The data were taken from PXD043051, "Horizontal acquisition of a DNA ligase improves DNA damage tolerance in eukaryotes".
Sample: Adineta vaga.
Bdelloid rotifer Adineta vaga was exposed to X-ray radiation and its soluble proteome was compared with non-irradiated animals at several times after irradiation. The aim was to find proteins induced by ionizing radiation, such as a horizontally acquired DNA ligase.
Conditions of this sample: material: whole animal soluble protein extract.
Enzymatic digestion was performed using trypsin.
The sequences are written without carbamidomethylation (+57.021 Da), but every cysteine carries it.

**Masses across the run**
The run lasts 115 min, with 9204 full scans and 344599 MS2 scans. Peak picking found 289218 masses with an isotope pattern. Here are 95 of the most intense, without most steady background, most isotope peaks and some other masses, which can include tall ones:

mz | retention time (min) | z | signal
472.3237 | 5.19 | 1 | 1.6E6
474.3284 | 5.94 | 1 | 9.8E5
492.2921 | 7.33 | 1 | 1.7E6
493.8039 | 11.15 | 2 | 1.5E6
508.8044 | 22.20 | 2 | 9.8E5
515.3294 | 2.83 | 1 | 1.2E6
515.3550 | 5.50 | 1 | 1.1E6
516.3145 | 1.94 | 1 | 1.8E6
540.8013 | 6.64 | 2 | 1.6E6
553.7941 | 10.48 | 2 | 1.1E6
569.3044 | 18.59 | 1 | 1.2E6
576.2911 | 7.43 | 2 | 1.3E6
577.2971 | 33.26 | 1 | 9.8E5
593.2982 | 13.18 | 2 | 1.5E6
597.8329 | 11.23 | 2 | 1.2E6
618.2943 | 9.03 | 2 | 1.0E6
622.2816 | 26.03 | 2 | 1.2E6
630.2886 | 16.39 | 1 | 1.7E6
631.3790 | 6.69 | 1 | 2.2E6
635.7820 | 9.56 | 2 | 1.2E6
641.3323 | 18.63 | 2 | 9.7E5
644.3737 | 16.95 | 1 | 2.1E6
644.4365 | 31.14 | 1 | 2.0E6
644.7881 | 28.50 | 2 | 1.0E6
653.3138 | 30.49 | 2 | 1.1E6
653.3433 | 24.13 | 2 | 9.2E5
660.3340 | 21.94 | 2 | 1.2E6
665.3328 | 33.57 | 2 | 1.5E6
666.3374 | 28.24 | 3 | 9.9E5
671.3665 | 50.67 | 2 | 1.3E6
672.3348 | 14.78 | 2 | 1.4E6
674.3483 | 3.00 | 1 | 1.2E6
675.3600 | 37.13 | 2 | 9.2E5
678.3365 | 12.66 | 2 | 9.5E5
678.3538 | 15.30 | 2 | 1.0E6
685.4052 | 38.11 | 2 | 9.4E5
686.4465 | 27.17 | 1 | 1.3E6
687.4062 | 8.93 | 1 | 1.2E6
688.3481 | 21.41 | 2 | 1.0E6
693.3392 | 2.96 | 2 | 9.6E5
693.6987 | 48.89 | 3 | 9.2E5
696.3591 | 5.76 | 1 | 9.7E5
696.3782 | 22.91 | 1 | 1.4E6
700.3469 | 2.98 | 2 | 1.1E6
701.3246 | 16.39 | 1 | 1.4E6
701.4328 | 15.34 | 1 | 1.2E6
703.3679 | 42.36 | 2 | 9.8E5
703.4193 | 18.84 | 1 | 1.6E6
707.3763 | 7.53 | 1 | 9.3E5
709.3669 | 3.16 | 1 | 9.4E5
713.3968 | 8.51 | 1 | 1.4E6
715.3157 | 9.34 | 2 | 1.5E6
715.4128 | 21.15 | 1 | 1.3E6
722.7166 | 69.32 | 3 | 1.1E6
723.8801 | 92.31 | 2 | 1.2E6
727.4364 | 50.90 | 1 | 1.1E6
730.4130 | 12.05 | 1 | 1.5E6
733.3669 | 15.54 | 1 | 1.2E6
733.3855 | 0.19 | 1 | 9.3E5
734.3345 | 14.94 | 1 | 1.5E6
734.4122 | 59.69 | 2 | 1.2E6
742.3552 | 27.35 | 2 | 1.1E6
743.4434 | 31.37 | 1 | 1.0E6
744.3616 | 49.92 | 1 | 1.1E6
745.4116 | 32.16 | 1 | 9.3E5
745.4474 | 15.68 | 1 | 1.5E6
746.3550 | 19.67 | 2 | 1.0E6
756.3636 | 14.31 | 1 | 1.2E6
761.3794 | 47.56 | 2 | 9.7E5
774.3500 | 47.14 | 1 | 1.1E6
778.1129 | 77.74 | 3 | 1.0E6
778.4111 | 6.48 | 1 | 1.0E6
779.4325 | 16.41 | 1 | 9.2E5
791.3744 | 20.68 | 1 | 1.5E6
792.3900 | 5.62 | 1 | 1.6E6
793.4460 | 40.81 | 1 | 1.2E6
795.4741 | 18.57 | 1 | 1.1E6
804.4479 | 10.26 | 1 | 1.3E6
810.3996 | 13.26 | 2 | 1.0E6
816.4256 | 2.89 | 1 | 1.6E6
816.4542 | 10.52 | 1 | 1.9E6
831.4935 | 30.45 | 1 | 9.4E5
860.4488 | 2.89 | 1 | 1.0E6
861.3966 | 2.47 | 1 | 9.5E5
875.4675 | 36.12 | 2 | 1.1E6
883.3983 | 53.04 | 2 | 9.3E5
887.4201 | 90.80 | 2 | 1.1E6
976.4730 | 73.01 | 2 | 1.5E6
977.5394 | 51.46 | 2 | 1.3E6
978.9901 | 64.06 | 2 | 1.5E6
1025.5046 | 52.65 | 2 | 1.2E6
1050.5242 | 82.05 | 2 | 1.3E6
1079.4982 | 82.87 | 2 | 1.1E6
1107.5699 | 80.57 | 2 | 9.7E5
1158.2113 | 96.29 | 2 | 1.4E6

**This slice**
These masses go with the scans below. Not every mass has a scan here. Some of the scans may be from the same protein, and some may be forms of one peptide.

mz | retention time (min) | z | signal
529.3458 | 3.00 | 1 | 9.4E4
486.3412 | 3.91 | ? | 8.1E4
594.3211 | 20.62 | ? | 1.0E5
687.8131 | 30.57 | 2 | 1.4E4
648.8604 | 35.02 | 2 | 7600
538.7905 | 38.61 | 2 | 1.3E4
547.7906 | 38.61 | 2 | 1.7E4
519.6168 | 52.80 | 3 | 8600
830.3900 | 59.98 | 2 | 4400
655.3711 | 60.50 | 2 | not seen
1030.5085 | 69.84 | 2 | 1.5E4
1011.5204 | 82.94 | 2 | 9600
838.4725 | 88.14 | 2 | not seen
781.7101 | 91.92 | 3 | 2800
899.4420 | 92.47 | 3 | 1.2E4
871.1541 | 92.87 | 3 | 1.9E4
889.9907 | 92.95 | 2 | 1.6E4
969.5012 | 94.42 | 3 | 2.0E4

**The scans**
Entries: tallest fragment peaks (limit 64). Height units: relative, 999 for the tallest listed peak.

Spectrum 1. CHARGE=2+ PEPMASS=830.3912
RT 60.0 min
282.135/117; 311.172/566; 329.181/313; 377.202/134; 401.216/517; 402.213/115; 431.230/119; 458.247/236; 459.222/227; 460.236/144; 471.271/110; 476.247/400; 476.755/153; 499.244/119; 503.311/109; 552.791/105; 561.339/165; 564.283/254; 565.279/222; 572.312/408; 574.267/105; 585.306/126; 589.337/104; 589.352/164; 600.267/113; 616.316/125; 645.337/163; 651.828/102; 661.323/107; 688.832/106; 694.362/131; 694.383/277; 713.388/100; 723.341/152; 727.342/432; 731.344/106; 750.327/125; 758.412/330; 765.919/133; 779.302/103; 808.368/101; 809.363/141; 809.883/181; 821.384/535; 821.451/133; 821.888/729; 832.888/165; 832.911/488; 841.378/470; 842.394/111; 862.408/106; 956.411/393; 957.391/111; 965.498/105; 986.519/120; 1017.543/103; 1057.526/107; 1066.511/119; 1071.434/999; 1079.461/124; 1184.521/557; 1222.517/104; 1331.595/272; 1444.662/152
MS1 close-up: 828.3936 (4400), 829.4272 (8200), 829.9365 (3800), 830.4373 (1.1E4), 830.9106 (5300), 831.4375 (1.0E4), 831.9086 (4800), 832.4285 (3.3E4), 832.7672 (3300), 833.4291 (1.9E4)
Candidate peptides:
- QSLFIDDNYYPER [99%]
Protein: CRAL-TRIO domain-containing protein (EDS130_LOCUS34627, A0A815J1X2, Adineta ricciae)
Interpreted peaks: 311.17 -> b3-H2O, 329.18 -> b3, 401.22 -> y3, 458.25 -> b4-H2O, 459.22 -> b4-NH3, 476.25 -> b4, 561.34 -> a5, 564.28 -> y4, 572.31 -> b5-NH3, 589.34 -> b5, 727.34 -> y5, 821.38 -> p-H2O++, 821.89 -> p-NH3++, 841.38 -> y6, 956.41 -> y7, 1071.43 -> y8, 1079.46 -> b9-NH3, 1184.52 -> y9, 1331.60 -> y10, 1444.66 -> y11

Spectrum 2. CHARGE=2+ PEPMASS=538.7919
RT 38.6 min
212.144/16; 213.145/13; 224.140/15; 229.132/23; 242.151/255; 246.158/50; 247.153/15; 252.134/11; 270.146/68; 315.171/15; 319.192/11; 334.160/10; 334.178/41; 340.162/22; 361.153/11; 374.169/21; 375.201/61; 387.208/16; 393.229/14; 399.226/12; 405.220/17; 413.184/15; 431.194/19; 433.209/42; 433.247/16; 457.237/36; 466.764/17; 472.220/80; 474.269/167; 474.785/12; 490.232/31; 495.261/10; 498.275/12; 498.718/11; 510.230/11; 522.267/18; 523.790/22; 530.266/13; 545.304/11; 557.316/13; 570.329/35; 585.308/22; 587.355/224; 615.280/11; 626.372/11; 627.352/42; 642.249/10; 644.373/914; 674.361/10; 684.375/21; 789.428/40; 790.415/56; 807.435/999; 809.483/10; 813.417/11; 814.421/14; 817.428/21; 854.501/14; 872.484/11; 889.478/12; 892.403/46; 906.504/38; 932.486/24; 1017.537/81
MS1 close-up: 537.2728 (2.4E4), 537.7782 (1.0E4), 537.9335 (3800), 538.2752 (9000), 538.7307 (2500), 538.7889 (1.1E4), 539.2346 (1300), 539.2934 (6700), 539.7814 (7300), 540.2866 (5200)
Candidate peptides:
- ST[Dehydrated]VYGLVEAR [50%]
- S[Dehydrated]TVYGLVEAR [40%]
Too few site-determining ions to place the modification firmly.
Protein: Uncharacterized protein (EDS130_LOCUS26886, A0A814YHV9, Adineta ricciae)
Interpreted peaks, assuming the first: 229.13 -> y2-NH3, 242.15 -> a3, 246.16 -> y2, 252.13 -> b3-H2O, 270.15 -> b3, 334.18 -> internal YGL, 375.20 -> y3, 399.23 -> internal GLVE, 433.21 -> b4, 433.25 -> internal VYGL, 457.24 -> y4-NH3, 472.22 -> b5-H2O, 474.27 -> y4, 490.23 -> b5, 570.33 -> y5-NH3, 585.31 -> b6-H2O, 587.36 -> y5, 626.37 -> y6-H2O, 627.35 -> y6-NH3, 644.37 -> y6, 684.38 -> b7-H2O, 789.43 -> y7-H2O, 790.42 -> y7-NH3, 807.44 -> y7, 813.42 -> b8-H2O, 889.48 -> y8-NH3, 906.50 -> y8

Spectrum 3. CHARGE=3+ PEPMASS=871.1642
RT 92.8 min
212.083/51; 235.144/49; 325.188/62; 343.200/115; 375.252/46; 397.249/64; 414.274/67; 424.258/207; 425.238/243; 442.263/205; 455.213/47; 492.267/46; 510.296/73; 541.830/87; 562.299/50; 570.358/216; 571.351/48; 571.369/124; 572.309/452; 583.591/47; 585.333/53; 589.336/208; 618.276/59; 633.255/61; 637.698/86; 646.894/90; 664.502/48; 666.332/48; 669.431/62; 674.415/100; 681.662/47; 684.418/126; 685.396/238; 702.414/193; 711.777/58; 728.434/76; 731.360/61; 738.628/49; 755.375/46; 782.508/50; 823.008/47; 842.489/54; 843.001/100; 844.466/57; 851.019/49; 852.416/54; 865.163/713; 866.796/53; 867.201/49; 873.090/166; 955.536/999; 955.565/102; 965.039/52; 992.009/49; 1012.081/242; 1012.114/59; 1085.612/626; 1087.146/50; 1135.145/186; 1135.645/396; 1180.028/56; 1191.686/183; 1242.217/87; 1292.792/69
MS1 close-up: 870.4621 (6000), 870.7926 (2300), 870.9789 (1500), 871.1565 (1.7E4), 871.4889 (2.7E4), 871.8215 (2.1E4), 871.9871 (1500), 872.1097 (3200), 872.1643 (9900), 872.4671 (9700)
Candidate peptides:
- QTLVFLPEDIYPLKGDIVPVNIK [99%]
Protein: type I protein arginine methyltransferase (EDS130_LOCUS4231, A0A813RWL8, Adineta ricciae)
Interpreted peaks: 325.19 -> b3-H2O, 343.20 -> b3, 414.27 -> a4, 424.26 -> b4-H2O, 425.24 -> b4-NH3, 442.26 -> b4, 455.21 -> internal LPED, 541.83 -> y10++, 570.36 -> y5, 572.31 -> b5-NH3, 589.34 -> b5, 618.28 -> internal PEDIY, 646.89 -> y12++, 669.43 -> y6, 684.42 -> b6-H2O, 685.40 -> b6-NH3, 702.41 -> b6, 728.43 -> y13++, 782.51 -> y7, 842.49 -> y15++, 865.16 -> p-H2O+++, 955.54 -> y17++, 1012.08 -> y18++, 1085.61 -> y19++, 1135.15 -> y20++, 1135.65 -> y20++ 13C, 1191.69 -> y21++, 1242.22 -> y22++, 1292.79 -> y12

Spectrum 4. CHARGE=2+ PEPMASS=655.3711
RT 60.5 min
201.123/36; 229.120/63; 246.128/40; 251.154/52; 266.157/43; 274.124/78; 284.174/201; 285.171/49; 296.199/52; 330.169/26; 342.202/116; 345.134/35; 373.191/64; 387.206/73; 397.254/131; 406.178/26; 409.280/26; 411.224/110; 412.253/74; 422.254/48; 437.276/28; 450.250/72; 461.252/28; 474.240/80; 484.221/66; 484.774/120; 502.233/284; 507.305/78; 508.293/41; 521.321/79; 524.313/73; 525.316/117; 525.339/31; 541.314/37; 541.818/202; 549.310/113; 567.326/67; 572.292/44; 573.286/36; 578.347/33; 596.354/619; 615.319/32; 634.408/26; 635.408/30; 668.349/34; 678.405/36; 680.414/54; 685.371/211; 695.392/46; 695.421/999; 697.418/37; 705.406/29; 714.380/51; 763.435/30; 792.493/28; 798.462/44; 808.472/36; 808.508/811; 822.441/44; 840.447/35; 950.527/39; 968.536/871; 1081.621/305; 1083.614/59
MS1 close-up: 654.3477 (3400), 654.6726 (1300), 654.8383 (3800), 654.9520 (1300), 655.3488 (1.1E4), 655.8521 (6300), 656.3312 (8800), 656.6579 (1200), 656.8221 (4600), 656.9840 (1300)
Candidate peptides:
- DLICIVAQIHK [99%]
Protein: Mediator of DNA damage checkpoint protein 1 (JYZ213_LOCUS5412, A0A813SZM2, Adineta steineri)
Interpreted peaks: 201.12 -> a2, 229.12 -> b2, 246.13 -> internal IC-CO, 274.12 -> internal IC, 284.17 -> y2, 342.20 -> b3, 373.19 -> internal CIV, 387.21 -> internal LIC, 397.25 -> y3, 412.25 -> internal IVAQ, 450.25 -> internal AQIH, 474.24 -> a4, 484.22 -> b4-H2O, 484.77 -> y8++, 502.23 -> b4, 507.31 -> y4-H2O, 508.29 -> y4-NH3, 525.32 -> y4, 541.31 -> y9++, 596.35 -> y5, 615.32 -> b5, 678.41 -> y6-NH3, 695.42 -> y6, 714.38 -> b6, 808.51 -> y7, 968.54 -> y8, 1081.62 -> y9

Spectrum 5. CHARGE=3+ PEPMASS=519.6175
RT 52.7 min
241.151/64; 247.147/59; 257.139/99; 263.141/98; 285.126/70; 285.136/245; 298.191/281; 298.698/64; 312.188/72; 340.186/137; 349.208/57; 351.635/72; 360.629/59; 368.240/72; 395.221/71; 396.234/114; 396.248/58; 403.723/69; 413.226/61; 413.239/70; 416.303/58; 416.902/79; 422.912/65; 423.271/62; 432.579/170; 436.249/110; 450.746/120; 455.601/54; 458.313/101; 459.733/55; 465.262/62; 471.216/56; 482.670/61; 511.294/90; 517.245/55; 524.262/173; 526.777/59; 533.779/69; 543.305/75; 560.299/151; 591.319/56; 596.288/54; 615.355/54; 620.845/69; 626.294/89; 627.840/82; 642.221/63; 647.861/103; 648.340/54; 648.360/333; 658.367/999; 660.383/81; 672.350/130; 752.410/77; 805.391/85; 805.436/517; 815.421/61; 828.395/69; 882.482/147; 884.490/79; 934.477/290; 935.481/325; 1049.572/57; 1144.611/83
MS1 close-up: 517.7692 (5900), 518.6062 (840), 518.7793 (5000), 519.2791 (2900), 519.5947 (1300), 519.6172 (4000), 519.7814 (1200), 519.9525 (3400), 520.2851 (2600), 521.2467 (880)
Candidate peptides: no peptide assigned

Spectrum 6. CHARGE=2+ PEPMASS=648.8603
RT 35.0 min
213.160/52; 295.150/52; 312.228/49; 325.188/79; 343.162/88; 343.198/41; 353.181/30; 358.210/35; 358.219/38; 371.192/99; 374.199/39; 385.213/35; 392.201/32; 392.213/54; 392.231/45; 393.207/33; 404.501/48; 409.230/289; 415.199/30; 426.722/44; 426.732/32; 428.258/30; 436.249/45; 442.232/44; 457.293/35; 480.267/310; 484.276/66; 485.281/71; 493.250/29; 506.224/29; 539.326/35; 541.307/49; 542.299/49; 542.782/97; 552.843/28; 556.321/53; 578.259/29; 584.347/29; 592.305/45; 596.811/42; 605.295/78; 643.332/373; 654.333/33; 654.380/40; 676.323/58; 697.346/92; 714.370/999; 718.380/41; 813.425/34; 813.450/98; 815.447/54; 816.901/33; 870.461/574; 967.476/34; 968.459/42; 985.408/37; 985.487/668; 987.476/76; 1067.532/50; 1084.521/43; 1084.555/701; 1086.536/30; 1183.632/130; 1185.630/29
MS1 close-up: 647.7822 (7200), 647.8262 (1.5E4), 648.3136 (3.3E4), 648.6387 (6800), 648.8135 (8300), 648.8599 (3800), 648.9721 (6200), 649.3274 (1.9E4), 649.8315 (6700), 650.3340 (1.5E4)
Candidate peptides:
- VIVDGVAYAPHR [98%]
Protein: Aminotransferase class V domain-containing protein (EDS130_LOCUS10479, A0A814AHX6, Adineta ricciae)
Interpreted peaks: 213.16 -> b2, 295.15 -> y2-NH3, 312.23 -> b3, 343.16 -> internal DGVA, 371.19 -> internal VDGV, 392.20 -> y3-NH3, 409.23 -> y3, 480.27 -> y4, 484.28 -> b5, 493.25 -> y9++, 542.78 -> y10++, 643.33 -> y5, 654.38 -> b7, 697.35 -> y6-NH3, 714.37 -> y6, 870.46 -> y8, 967.48 -> y9-H2O, 968.46 -> y9-NH3, 985.49 -> y9, 1067.53 -> y10-NH3, 1084.56 -> y10

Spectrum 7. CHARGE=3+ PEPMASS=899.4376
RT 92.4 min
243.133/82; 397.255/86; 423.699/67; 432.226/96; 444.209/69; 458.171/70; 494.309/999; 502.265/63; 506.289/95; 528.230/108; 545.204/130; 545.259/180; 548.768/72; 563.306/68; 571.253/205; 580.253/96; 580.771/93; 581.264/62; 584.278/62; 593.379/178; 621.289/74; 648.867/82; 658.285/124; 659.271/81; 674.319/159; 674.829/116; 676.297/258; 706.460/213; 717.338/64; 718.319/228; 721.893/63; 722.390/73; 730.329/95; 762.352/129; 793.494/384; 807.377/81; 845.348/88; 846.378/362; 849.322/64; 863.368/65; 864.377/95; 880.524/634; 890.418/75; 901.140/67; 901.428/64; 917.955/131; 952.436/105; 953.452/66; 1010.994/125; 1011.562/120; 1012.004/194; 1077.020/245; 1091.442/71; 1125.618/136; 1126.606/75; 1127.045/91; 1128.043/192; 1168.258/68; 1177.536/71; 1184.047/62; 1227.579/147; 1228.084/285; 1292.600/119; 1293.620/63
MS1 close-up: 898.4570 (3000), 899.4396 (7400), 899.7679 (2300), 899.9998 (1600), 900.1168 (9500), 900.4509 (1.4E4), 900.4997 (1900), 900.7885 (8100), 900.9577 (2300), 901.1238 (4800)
Candidate peptides:
- IESNTMWNDYFGLNMSPLVSHIK [99%]
Protein: type I protein arginine methyltransferase (EDS130_LOCUS4231, A0A813RWL8, Adineta ricciae)
Interpreted peaks: 243.13 -> b2, 397.26 -> y3, 432.23 -> internal FGLN, 444.21 -> b4, 506.29 -> y9++, 528.23 -> b5-NH3, 545.26 -> b5, 563.31 -> y10++, 658.29 -> b6-H2O, 659.27 -> b6-NH3, 676.30 -> b6, 721.89 -> y13++, 722.39 -> y13++ 13C, 793.49 -> y7, 845.35 -> b7-NH3, 880.52 -> y8, 917.96 -> y16++, 1010.99 -> y17++, 1011.56 -> y9, 1091.44 -> b9, 1125.62 -> y10, 1127.05 -> y19++, 1184.05 -> y20++, 1227.58 -> y21++, 1228.08 -> y21++ 13C

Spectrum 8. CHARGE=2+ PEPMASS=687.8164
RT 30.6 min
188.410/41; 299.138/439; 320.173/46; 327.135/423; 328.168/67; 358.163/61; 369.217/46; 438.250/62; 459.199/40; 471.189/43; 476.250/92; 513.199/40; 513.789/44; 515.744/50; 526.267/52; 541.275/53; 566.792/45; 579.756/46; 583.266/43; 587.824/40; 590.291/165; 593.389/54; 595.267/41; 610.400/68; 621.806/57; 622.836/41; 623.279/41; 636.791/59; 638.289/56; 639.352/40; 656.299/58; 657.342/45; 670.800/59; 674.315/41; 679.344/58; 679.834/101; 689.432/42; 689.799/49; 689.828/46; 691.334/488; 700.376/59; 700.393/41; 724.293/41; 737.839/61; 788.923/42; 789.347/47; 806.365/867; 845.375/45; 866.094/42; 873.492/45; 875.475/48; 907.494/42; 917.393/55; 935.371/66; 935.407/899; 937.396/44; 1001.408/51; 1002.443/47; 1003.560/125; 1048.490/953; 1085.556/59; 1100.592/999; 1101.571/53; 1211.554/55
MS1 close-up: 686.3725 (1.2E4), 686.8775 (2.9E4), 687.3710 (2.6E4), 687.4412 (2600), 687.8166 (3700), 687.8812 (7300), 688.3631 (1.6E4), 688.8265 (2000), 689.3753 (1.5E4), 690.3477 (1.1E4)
Candidate peptides:
- YYLEDTNAETR [99%]
Protein: Mediator of DNA damage checkpoint protein 1 (JYZ213_LOCUS5412, A0A813SZM2, Adineta steineri)
Interpreted peaks: 299.14 -> a2, 327.14 -> b2, 358.16 -> internal LED, 459.20 -> y8-H2O++, 476.25 -> y4, 515.74 -> y9-H2O++, 590.29 -> y5, 674.32 -> y6-NH3, 691.33 -> y6, 789.35 -> y7-NH3, 806.37 -> y7, 917.39 -> y8-H2O, 935.41 -> y8, 1048.49 -> y9, 1211.55 -> y10

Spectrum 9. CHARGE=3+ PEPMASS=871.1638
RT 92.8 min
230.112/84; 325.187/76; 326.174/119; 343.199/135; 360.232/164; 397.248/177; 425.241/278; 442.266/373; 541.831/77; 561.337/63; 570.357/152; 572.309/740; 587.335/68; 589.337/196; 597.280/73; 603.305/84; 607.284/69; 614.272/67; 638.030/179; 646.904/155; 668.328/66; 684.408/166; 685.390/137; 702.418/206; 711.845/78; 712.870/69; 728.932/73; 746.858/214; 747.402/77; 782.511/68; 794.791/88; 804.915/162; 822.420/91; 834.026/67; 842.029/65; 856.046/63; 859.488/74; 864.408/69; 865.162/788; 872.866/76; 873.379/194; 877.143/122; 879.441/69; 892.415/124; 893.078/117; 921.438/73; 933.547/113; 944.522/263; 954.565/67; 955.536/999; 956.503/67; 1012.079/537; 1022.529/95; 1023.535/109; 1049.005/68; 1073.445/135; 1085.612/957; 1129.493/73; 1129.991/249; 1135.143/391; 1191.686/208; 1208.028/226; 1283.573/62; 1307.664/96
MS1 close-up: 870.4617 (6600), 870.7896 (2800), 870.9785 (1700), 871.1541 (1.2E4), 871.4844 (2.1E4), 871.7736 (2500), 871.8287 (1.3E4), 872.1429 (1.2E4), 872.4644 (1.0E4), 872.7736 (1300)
Same precursor as scan 3 and at about the same time. Recurring here: scan 3's y7, y10++, y12++, y17++, y18++, y19++, y20++ and y21++.
Candidate peptides:
- QTLVFLPEDIYPLKGDIVPVNIK [90%]
Protein: type I protein arginine methyltransferase (EDS130_LOCUS4231, A0A813RWL8, Adineta ricciae)
Interpreted peaks: 230.11 -> b2, 325.19 -> b3-H2O, 326.17 -> b3-NH3, 343.20 -> b3, 425.24 -> b4-NH3, 442.27 -> b4, 541.83 -> y10++, 561.34 -> a5, 570.36 -> y5, 572.31 -> b5-NH3, 589.34 -> b5, 646.90 -> y12++, 684.41 -> b6-H2O, 685.39 -> b6-NH3, 702.42 -> b6, 782.51 -> y7, 794.79 -> y21+++, 865.16 -> p-H2O+++, 954.57 -> y9, 955.54 -> y17++, 1012.08 -> y18++, 1085.61 -> y19++, 1135.14 -> y20++, 1191.69 -> y21++

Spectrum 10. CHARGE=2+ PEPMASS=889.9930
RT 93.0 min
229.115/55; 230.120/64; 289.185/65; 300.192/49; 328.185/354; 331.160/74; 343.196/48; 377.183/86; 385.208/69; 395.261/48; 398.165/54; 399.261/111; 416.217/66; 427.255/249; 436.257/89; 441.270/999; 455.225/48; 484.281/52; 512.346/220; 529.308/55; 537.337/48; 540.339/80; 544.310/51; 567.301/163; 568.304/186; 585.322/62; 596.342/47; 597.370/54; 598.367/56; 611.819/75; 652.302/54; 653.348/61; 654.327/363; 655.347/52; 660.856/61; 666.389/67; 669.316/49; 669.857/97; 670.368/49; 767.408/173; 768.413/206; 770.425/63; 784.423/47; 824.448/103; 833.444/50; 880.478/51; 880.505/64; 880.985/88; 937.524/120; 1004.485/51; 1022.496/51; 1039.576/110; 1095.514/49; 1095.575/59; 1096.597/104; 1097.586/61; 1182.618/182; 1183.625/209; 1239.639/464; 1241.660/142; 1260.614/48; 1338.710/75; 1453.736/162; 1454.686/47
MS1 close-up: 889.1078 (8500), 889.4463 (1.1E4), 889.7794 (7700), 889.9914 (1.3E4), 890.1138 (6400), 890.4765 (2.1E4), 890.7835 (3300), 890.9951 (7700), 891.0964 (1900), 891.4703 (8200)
Candidate peptides:
- IVLDVGSGTGILSMFAAK [99%]
Protein: a variant or close relative of type I protein arginine methyltransferase (EDS130_LOCUS4231, A0A813RWL8, Adineta ricciae)
Interpreted peaks: 289.19 -> y3, 328.19 -> internal VLD, 385.21 -> internal LDVG, 427.26 -> internal VLDV, 436.26 -> y4, 441.27 -> b4, 512.35 -> a5, 540.34 -> b5, 567.30 -> y5, 597.37 -> b6, 611.82 -> y13-NH3++, 654.33 -> y6, 660.86 -> y14-H2O++, 666.39 -> b7-H2O, 669.86 -> y14++, 767.41 -> y7, 824.45 -> b9-H2O, 833.44 -> y17++, 880.51 -> y8, 880.99 -> p-H2O++, 937.52 -> y9, 1095.58 -> y11, 1182.62 -> y12, 1183.63 -> y12 13C, 1239.64 -> y13, 1338.71 -> y14, 1453.74 -> y15

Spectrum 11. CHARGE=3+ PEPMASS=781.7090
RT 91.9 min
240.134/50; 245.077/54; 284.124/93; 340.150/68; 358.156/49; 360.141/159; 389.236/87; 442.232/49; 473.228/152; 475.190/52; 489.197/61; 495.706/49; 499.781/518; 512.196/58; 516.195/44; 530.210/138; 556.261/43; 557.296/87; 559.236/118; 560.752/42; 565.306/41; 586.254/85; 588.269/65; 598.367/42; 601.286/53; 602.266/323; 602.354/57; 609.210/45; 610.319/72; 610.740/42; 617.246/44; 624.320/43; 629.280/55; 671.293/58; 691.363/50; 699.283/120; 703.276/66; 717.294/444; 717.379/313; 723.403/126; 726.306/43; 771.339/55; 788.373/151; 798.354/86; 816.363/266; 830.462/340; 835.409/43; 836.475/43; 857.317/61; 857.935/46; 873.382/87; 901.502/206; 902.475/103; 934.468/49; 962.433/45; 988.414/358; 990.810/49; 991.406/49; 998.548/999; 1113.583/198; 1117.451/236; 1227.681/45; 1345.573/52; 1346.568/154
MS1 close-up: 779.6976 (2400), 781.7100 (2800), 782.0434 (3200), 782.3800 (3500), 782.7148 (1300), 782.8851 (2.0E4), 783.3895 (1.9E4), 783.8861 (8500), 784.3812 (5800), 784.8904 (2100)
Candidate peptides: not identified

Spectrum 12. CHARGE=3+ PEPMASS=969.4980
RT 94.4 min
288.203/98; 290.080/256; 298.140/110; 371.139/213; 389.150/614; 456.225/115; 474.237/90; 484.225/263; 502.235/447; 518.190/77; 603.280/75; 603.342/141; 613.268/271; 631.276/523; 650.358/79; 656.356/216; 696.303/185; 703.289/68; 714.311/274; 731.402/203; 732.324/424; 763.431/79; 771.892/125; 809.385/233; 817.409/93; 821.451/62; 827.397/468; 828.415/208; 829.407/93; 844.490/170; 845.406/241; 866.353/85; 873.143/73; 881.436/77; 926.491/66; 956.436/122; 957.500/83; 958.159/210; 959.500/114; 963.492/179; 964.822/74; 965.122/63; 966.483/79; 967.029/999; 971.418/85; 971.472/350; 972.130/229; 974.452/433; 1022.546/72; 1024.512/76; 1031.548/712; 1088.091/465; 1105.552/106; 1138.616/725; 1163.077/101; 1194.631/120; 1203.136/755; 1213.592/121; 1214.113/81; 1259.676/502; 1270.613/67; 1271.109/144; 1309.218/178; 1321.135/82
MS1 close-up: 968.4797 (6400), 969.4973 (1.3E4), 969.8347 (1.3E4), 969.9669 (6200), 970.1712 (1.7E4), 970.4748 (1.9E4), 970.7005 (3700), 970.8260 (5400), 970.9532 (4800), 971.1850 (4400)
Candidate peptides:
- ECVIETIEPSQLVHDAQLIQSIDLR [90%]
Protein: a variant or close relative of type I protein arginine methyltransferase (EDS130_LOCUS4231, A0A813RWL8, Adineta ricciae)
Interpreted peaks: 288.20 -> y2, 290.08 -> b2, 371.14 -> b3-H2O, 389.15 -> b3, 474.24 -> a4, 484.23 -> b4-H2O, 502.24 -> b4, 603.28 -> a5, 603.34 -> y5, 613.27 -> b5-H2O, 631.28 -> b5, 714.31 -> b6-H2O, 731.40 -> y6, 732.32 -> b6, 817.41 -> a7, 827.40 -> b7-H2O, 844.49 -> y7, 845.41 -> b7, 873.14 -> y23+++, 926.49 -> y24+++, 956.44 -> b8-H2O, 963.49 -> p-H2O+++, 967.03 -> y17++, 974.45 -> b8, 1022.55 -> y18-H2O++, 1031.55 -> y18++, 1088.09 -> y19++, 1138.62 -> y20++, 1194.63 -> y21-NH3++, 1203.14 -> y21++, 1259.68 -> y22++, 1309.22 -> y23++

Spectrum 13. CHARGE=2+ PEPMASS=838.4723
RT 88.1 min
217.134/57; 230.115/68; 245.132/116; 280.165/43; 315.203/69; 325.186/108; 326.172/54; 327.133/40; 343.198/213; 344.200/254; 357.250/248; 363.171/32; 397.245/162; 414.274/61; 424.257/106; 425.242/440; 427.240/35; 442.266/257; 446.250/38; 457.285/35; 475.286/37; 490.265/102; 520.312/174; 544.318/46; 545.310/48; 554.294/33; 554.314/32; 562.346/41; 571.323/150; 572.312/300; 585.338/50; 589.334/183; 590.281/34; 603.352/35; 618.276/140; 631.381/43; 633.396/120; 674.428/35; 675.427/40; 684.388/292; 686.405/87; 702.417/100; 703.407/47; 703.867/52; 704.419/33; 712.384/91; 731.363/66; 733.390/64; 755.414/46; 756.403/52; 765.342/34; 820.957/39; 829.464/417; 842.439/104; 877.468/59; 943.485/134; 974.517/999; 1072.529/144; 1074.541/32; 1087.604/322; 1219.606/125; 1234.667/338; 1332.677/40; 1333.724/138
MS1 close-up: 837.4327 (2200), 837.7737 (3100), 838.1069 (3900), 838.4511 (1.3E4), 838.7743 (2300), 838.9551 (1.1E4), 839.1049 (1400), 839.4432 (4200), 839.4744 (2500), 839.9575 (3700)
Compared with scan 9, the neutral mass is about 935.54 Da lighter. Recurring here: that scan's b2, b3, b4, b5 and b6.
Candidate peptides:
- QTLVFLPEDIYPLK [99%]
Protein: type I protein arginine methyltransferase (EDS130_LOCUS4231, A0A813RWL8, Adineta ricciae)
Interpreted peaks: 230.12 -> b2, 315.20 -> a3, 325.19 -> b3-H2O, 326.17 -> b3-NH3, 343.20 -> b3, 357.25 -> y3, 414.27 -> a4, 424.26 -> b4-H2O, 425.24 -> b4-NH3, 442.27 -> b4, 520.31 -> y4, 571.32 -> b5-H2O, 572.31 -> b5-NH3, 589.33 -> b5, 618.28 -> internal PEDIY, 633.40 -> y5, 702.42 -> b6, 829.46 -> p-H2O++, 877.47 -> y7, 974.52 -> y8, 1087.60 -> y9, 1234.67 -> y10, 1333.72 -> y11
Apparently also in the isolation window: MLVLFETSAGYAVFK, 2+, precursor 838.44. Ions: 245.13 -> b2, 344.20 -> b3, 457.29 -> b4, 733.39 -> b6, 842.44 -> y8, 943.49 -> y9, 1072.53 -> y10, 1219.61 -> y11, 1332.68 -> y12

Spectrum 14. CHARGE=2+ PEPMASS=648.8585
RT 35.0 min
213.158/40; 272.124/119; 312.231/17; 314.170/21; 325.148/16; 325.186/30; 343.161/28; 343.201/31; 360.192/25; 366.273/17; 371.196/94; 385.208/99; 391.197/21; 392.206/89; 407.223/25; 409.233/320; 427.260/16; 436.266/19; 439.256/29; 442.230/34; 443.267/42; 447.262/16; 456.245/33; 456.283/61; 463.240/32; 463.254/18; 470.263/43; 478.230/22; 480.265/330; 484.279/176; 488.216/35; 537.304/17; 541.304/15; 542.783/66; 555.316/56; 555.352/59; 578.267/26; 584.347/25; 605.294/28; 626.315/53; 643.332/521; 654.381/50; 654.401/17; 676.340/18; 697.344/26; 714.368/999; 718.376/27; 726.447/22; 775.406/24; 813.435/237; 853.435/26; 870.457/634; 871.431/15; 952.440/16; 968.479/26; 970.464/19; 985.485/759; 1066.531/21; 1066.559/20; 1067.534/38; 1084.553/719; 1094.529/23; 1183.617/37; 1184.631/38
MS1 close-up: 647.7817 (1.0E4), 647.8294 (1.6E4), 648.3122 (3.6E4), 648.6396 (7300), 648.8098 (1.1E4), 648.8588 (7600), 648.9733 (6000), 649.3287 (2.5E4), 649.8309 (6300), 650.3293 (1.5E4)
The same precursor as scan 6 and at about the same time. Shared peaks include that scan's y3, y4, y5, y6, y8, y9, y10 and y10++.
Candidate peptides:
- VIVDGVAYAPHR [99%]
Protein: Aminotransferase class V domain-containing protein (EDS130_LOCUS10479, A0A814AHX6, Adineta ricciae)
Interpreted peaks: 213.16 -> b2, 272.12 -> internal VDG, 312.23 -> b3, 343.16 -> internal DGVA, 385.21 -> internal IVDG, 391.20 -> internal GVAY, 392.21 -> y3-NH3, 407.22 -> y7++, 409.23 -> y3, 427.26 -> b4, 456.28 -> a5, 463.24 -> y4-NH3, 480.27 -> y4, 484.28 -> b5, 542.78 -> y10++, 626.32 -> y5-NH3, 643.33 -> y5, 654.38 -> b7, 697.34 -> y6-NH3, 714.37 -> y6, 813.44 -> y7, 853.44 -> y8-NH3, 870.46 -> y8, 985.49 -> y9, 1066.53 -> y10-H2O, 1067.53 -> y10-NH3, 1084.55 -> y10

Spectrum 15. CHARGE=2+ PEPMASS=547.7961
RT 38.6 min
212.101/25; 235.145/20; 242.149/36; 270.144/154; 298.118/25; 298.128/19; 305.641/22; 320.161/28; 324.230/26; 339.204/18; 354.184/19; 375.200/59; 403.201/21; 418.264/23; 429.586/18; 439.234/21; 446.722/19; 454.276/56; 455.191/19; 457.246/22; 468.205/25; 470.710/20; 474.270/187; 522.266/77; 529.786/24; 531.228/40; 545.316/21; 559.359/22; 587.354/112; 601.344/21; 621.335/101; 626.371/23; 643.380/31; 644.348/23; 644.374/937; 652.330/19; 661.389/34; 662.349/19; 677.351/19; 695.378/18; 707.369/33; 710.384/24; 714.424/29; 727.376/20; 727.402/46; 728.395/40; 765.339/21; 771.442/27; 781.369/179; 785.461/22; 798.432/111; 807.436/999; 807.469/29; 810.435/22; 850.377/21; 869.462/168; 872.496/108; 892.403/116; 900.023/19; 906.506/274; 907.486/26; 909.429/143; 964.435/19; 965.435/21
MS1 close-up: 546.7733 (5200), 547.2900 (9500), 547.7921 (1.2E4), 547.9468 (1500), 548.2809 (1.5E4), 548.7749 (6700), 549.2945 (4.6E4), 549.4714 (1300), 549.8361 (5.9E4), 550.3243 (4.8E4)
Candidate peptides:
- STVYGLVEAR [99%]
Protein: Uncharacterized protein (EDS130_LOCUS26886, A0A814YHV9, Adineta ricciae)
Interpreted peaks: 270.14 -> b3-H2O, 320.16 -> internal VYG, 375.20 -> y3, 457.25 -> y4-NH3, 474.27 -> y4, 587.35 -> y5, 644.37 -> y6, 807.44 -> y7, 906.51 -> y8

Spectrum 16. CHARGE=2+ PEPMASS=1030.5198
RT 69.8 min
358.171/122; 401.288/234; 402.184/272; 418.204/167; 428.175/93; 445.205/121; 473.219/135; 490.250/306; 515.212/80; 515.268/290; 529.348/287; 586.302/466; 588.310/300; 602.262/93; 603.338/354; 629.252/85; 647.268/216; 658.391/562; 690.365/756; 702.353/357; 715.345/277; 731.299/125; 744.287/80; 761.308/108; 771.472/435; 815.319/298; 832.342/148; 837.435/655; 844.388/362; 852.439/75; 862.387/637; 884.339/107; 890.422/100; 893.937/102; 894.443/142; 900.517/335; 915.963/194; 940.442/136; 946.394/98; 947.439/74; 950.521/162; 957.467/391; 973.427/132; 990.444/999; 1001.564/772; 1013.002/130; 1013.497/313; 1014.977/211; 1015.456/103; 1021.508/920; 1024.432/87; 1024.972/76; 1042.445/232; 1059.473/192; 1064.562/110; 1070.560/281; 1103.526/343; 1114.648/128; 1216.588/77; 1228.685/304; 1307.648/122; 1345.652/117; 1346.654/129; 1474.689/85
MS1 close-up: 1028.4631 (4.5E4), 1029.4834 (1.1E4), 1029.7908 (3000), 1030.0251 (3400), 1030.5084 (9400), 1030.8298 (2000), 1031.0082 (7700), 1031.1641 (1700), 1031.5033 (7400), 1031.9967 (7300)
Candidate peptides:
- ICQLAEKLIQCNGLQDR selected as M+1 [99%]
Protein: type I protein arginine methyltransferase (EDS130_LOCUS4231, A0A813RWL8, Adineta ricciae)
Interpreted peaks: 402.18 -> b3, 418.20 -> y3, 473.22 -> internal CQLA, 515.27 -> b4, 586.30 -> b5, 588.31 -> y5, 702.35 -> y6, 715.35 -> b6, 862.39 -> y7, 990.44 -> y8, 1021.51 -> p-NH3++, 1103.53 -> y9

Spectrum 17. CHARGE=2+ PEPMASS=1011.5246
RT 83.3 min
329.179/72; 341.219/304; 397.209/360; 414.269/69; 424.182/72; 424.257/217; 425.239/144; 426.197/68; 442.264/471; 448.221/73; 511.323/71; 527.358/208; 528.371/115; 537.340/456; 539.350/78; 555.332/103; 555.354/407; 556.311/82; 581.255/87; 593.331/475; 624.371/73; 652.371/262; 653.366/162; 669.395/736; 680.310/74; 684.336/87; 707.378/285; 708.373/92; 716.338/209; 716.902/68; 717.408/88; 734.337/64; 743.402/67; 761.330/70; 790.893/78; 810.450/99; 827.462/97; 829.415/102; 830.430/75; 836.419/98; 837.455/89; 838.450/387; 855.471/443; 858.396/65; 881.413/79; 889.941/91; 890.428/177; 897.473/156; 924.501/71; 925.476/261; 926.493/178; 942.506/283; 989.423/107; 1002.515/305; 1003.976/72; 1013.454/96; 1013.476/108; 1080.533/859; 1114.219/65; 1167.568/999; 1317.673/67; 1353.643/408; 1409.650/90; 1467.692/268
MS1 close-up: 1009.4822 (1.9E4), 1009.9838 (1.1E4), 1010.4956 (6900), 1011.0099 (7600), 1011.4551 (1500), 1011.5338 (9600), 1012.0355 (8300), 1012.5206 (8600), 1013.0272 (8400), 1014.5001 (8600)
Candidate peptides: none found

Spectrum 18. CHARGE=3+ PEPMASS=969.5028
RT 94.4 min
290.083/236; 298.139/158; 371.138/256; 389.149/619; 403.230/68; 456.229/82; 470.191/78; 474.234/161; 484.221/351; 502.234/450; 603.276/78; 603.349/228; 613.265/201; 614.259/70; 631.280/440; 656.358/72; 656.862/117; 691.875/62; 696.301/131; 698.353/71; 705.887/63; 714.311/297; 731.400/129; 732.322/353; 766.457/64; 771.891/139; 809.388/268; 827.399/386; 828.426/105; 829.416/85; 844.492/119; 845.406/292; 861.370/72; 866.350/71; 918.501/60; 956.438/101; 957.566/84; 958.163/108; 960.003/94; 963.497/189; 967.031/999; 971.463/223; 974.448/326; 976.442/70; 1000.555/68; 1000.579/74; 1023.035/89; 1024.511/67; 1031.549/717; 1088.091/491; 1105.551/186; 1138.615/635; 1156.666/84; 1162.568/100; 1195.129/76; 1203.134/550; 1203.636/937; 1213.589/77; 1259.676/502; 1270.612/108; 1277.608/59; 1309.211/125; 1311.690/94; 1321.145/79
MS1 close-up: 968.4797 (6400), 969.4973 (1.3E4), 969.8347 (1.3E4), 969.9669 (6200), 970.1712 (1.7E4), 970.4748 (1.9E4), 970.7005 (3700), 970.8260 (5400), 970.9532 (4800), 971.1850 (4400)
Same precursor as scan 12 and at about the same time. The peaks in common include scan 12's y7, y17++, y18++, y19++, y20++, y21++, y22++ and y23++.
Candidate peptides:
- ECVIETIEPSQLVHDAQLIQSIDLR [99%]
Protein: a variant or close relative of type I protein arginine methyltransferase (EDS130_LOCUS4231, A0A813RWL8, Adineta ricciae)
Interpreted peaks: 290.08 -> b2, 371.14 -> b3-H2O, 389.15 -> b3, 403.23 -> y3, 474.23 -> a4, 484.22 -> b4-H2O, 502.23 -> b4, 603.28 -> a5, 603.35 -> y5, 613.27 -> b5-H2O, 631.28 -> b5, 714.31 -> b6-H2O, 731.40 -> y6, 732.32 -> b6, 827.40 -> b7-H2O, 844.49 -> y7, 845.41 -> b7, 918.50 -> y16++, 956.44 -> b8-H2O, 957.57 -> y8, 963.50 -> p-H2O+++, 967.03 -> y17++, 974.45 -> b8, 1023.04 -> y18-NH3++, 1031.55 -> y18++, 1088.09 -> y19++, 1138.62 -> y20++, 1156.67 -> y10, 1203.13 -> y21++, 1203.64 -> y21++ 13C, 1259.68 -> y22++, 1309.21 -> y23++

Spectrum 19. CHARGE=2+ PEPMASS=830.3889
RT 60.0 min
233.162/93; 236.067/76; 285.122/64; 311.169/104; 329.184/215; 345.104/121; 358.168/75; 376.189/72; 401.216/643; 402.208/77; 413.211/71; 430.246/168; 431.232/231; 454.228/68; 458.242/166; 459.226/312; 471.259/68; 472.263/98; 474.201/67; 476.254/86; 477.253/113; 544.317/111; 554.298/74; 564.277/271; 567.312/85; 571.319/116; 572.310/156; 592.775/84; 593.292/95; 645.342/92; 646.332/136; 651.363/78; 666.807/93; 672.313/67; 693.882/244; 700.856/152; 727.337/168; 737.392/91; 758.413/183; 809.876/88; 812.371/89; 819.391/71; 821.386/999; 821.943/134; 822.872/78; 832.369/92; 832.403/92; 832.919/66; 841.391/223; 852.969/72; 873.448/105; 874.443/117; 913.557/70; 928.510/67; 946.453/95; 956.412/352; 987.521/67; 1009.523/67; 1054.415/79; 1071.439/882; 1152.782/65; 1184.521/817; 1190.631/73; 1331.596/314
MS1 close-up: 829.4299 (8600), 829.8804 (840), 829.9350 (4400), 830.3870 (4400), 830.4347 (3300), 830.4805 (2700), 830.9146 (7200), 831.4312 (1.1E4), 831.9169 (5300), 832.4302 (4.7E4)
Same precursor as scan 1 and at about the same time. Shared peaks include scan 1's y3, y4, y5, y6, y7, y8, y9 and y10.
Candidate peptides:
- QSLFIDDNYYPER [99%]
Protein: CRAL-TRIO domain-containing protein (EDS130_LOCUS34627, A0A815J1X2, Adineta ricciae)
Interpreted peaks: 311.17 -> b3-H2O, 329.18 -> b3, 345.10 -> internal DDN, 376.19 -> internal FID, 401.22 -> y3, 458.24 -> b4-H2O, 459.23 -> b4-NH3, 476.25 -> b4, 564.28 -> y4, 571.32 -> b5-H2O, 572.31 -> b5-NH3, 592.78 -> y9++, 727.34 -> y5, 819.39 -> b7, 821.39 -> p-H2O++, 841.39 -> y6, 956.41 -> y7, 1054.42 -> y8-NH3, 1071.44 -> y8, 1184.52 -> y9, 1331.60 -> y10

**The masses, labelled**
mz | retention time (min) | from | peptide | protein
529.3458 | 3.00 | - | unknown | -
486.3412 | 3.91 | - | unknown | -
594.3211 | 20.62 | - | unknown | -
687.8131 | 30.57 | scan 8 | YYLEDTNAETR | Mediator of DNA damage checkpoint protein 1 (A0A813SZM2)
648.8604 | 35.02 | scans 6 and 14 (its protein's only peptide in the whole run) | VIVDGVAYAPHR | Aminotransferase class V domain-containing protein (A0A814AHX6) (rests on one peptide)
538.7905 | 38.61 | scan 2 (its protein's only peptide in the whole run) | ST[Dehydrated]VYGLVEAR (site uncertain) | Uncharacterized protein (A0A814YHV9) (rests on one peptide)
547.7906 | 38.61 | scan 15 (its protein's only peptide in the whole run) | STVYGLVEAR | Uncharacterized protein (A0A814YHV9) (rests on one peptide)
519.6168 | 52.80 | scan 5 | unknown | -
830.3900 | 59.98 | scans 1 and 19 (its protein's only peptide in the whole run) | QSLFIDDNYYPER | CRAL-TRIO domain-containing protein (A0A815J1X2) (rests on one peptide)
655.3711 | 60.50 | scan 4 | DLICIVAQIHK | Mediator of DNA damage checkpoint protein 1 (A0A813SZM2)
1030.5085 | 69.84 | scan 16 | ICQLAEKLIQCNGLQDR selected as M+1 | type I protein arginine methyltransferase (A0A813RWL8)
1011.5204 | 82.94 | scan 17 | unknown | -
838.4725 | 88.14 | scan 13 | QTLVFLPEDIYPLK | type I protein arginine methyltransferase (A0A813RWL8)
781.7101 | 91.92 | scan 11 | unknown | -
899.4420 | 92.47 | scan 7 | IESNTMWNDYFGLNMSPLVSHIK | type I protein arginine methyltransferase (A0A813RWL8)
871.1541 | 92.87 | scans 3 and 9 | QTLVFLPEDIYPLKGDIVPVNIK | type I protein arginine methyltransferase (A0A813RWL8)
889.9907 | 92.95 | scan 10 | IVLDVGSGTGILSMFAAK | a variant or close relative of type I protein arginine methyltransferase (A0A813RWL8)
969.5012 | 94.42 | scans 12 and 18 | ECVIETIEPSQLVHDAQLIQSIDLR | a variant or close relative of type I protein arginine methyltransferase (A0A813RWL8)

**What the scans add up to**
- Scans 3, 7, 9, 10, 12, 13, 16 and 18: 6 peptides of type I protein arginine methyltransferase (EDS130_LOCUS4231, A0A813RWL8, Adineta ricciae) or of its close relatives.
- Scans 4 and 8: 2 peptides of Mediator of DNA damage checkpoint protein 1 (JYZ213_LOCUS5412, A0A813SZM2, Adineta steineri). These scans cover residues 1010-1020 and 1079-1089 of its 1138 residues.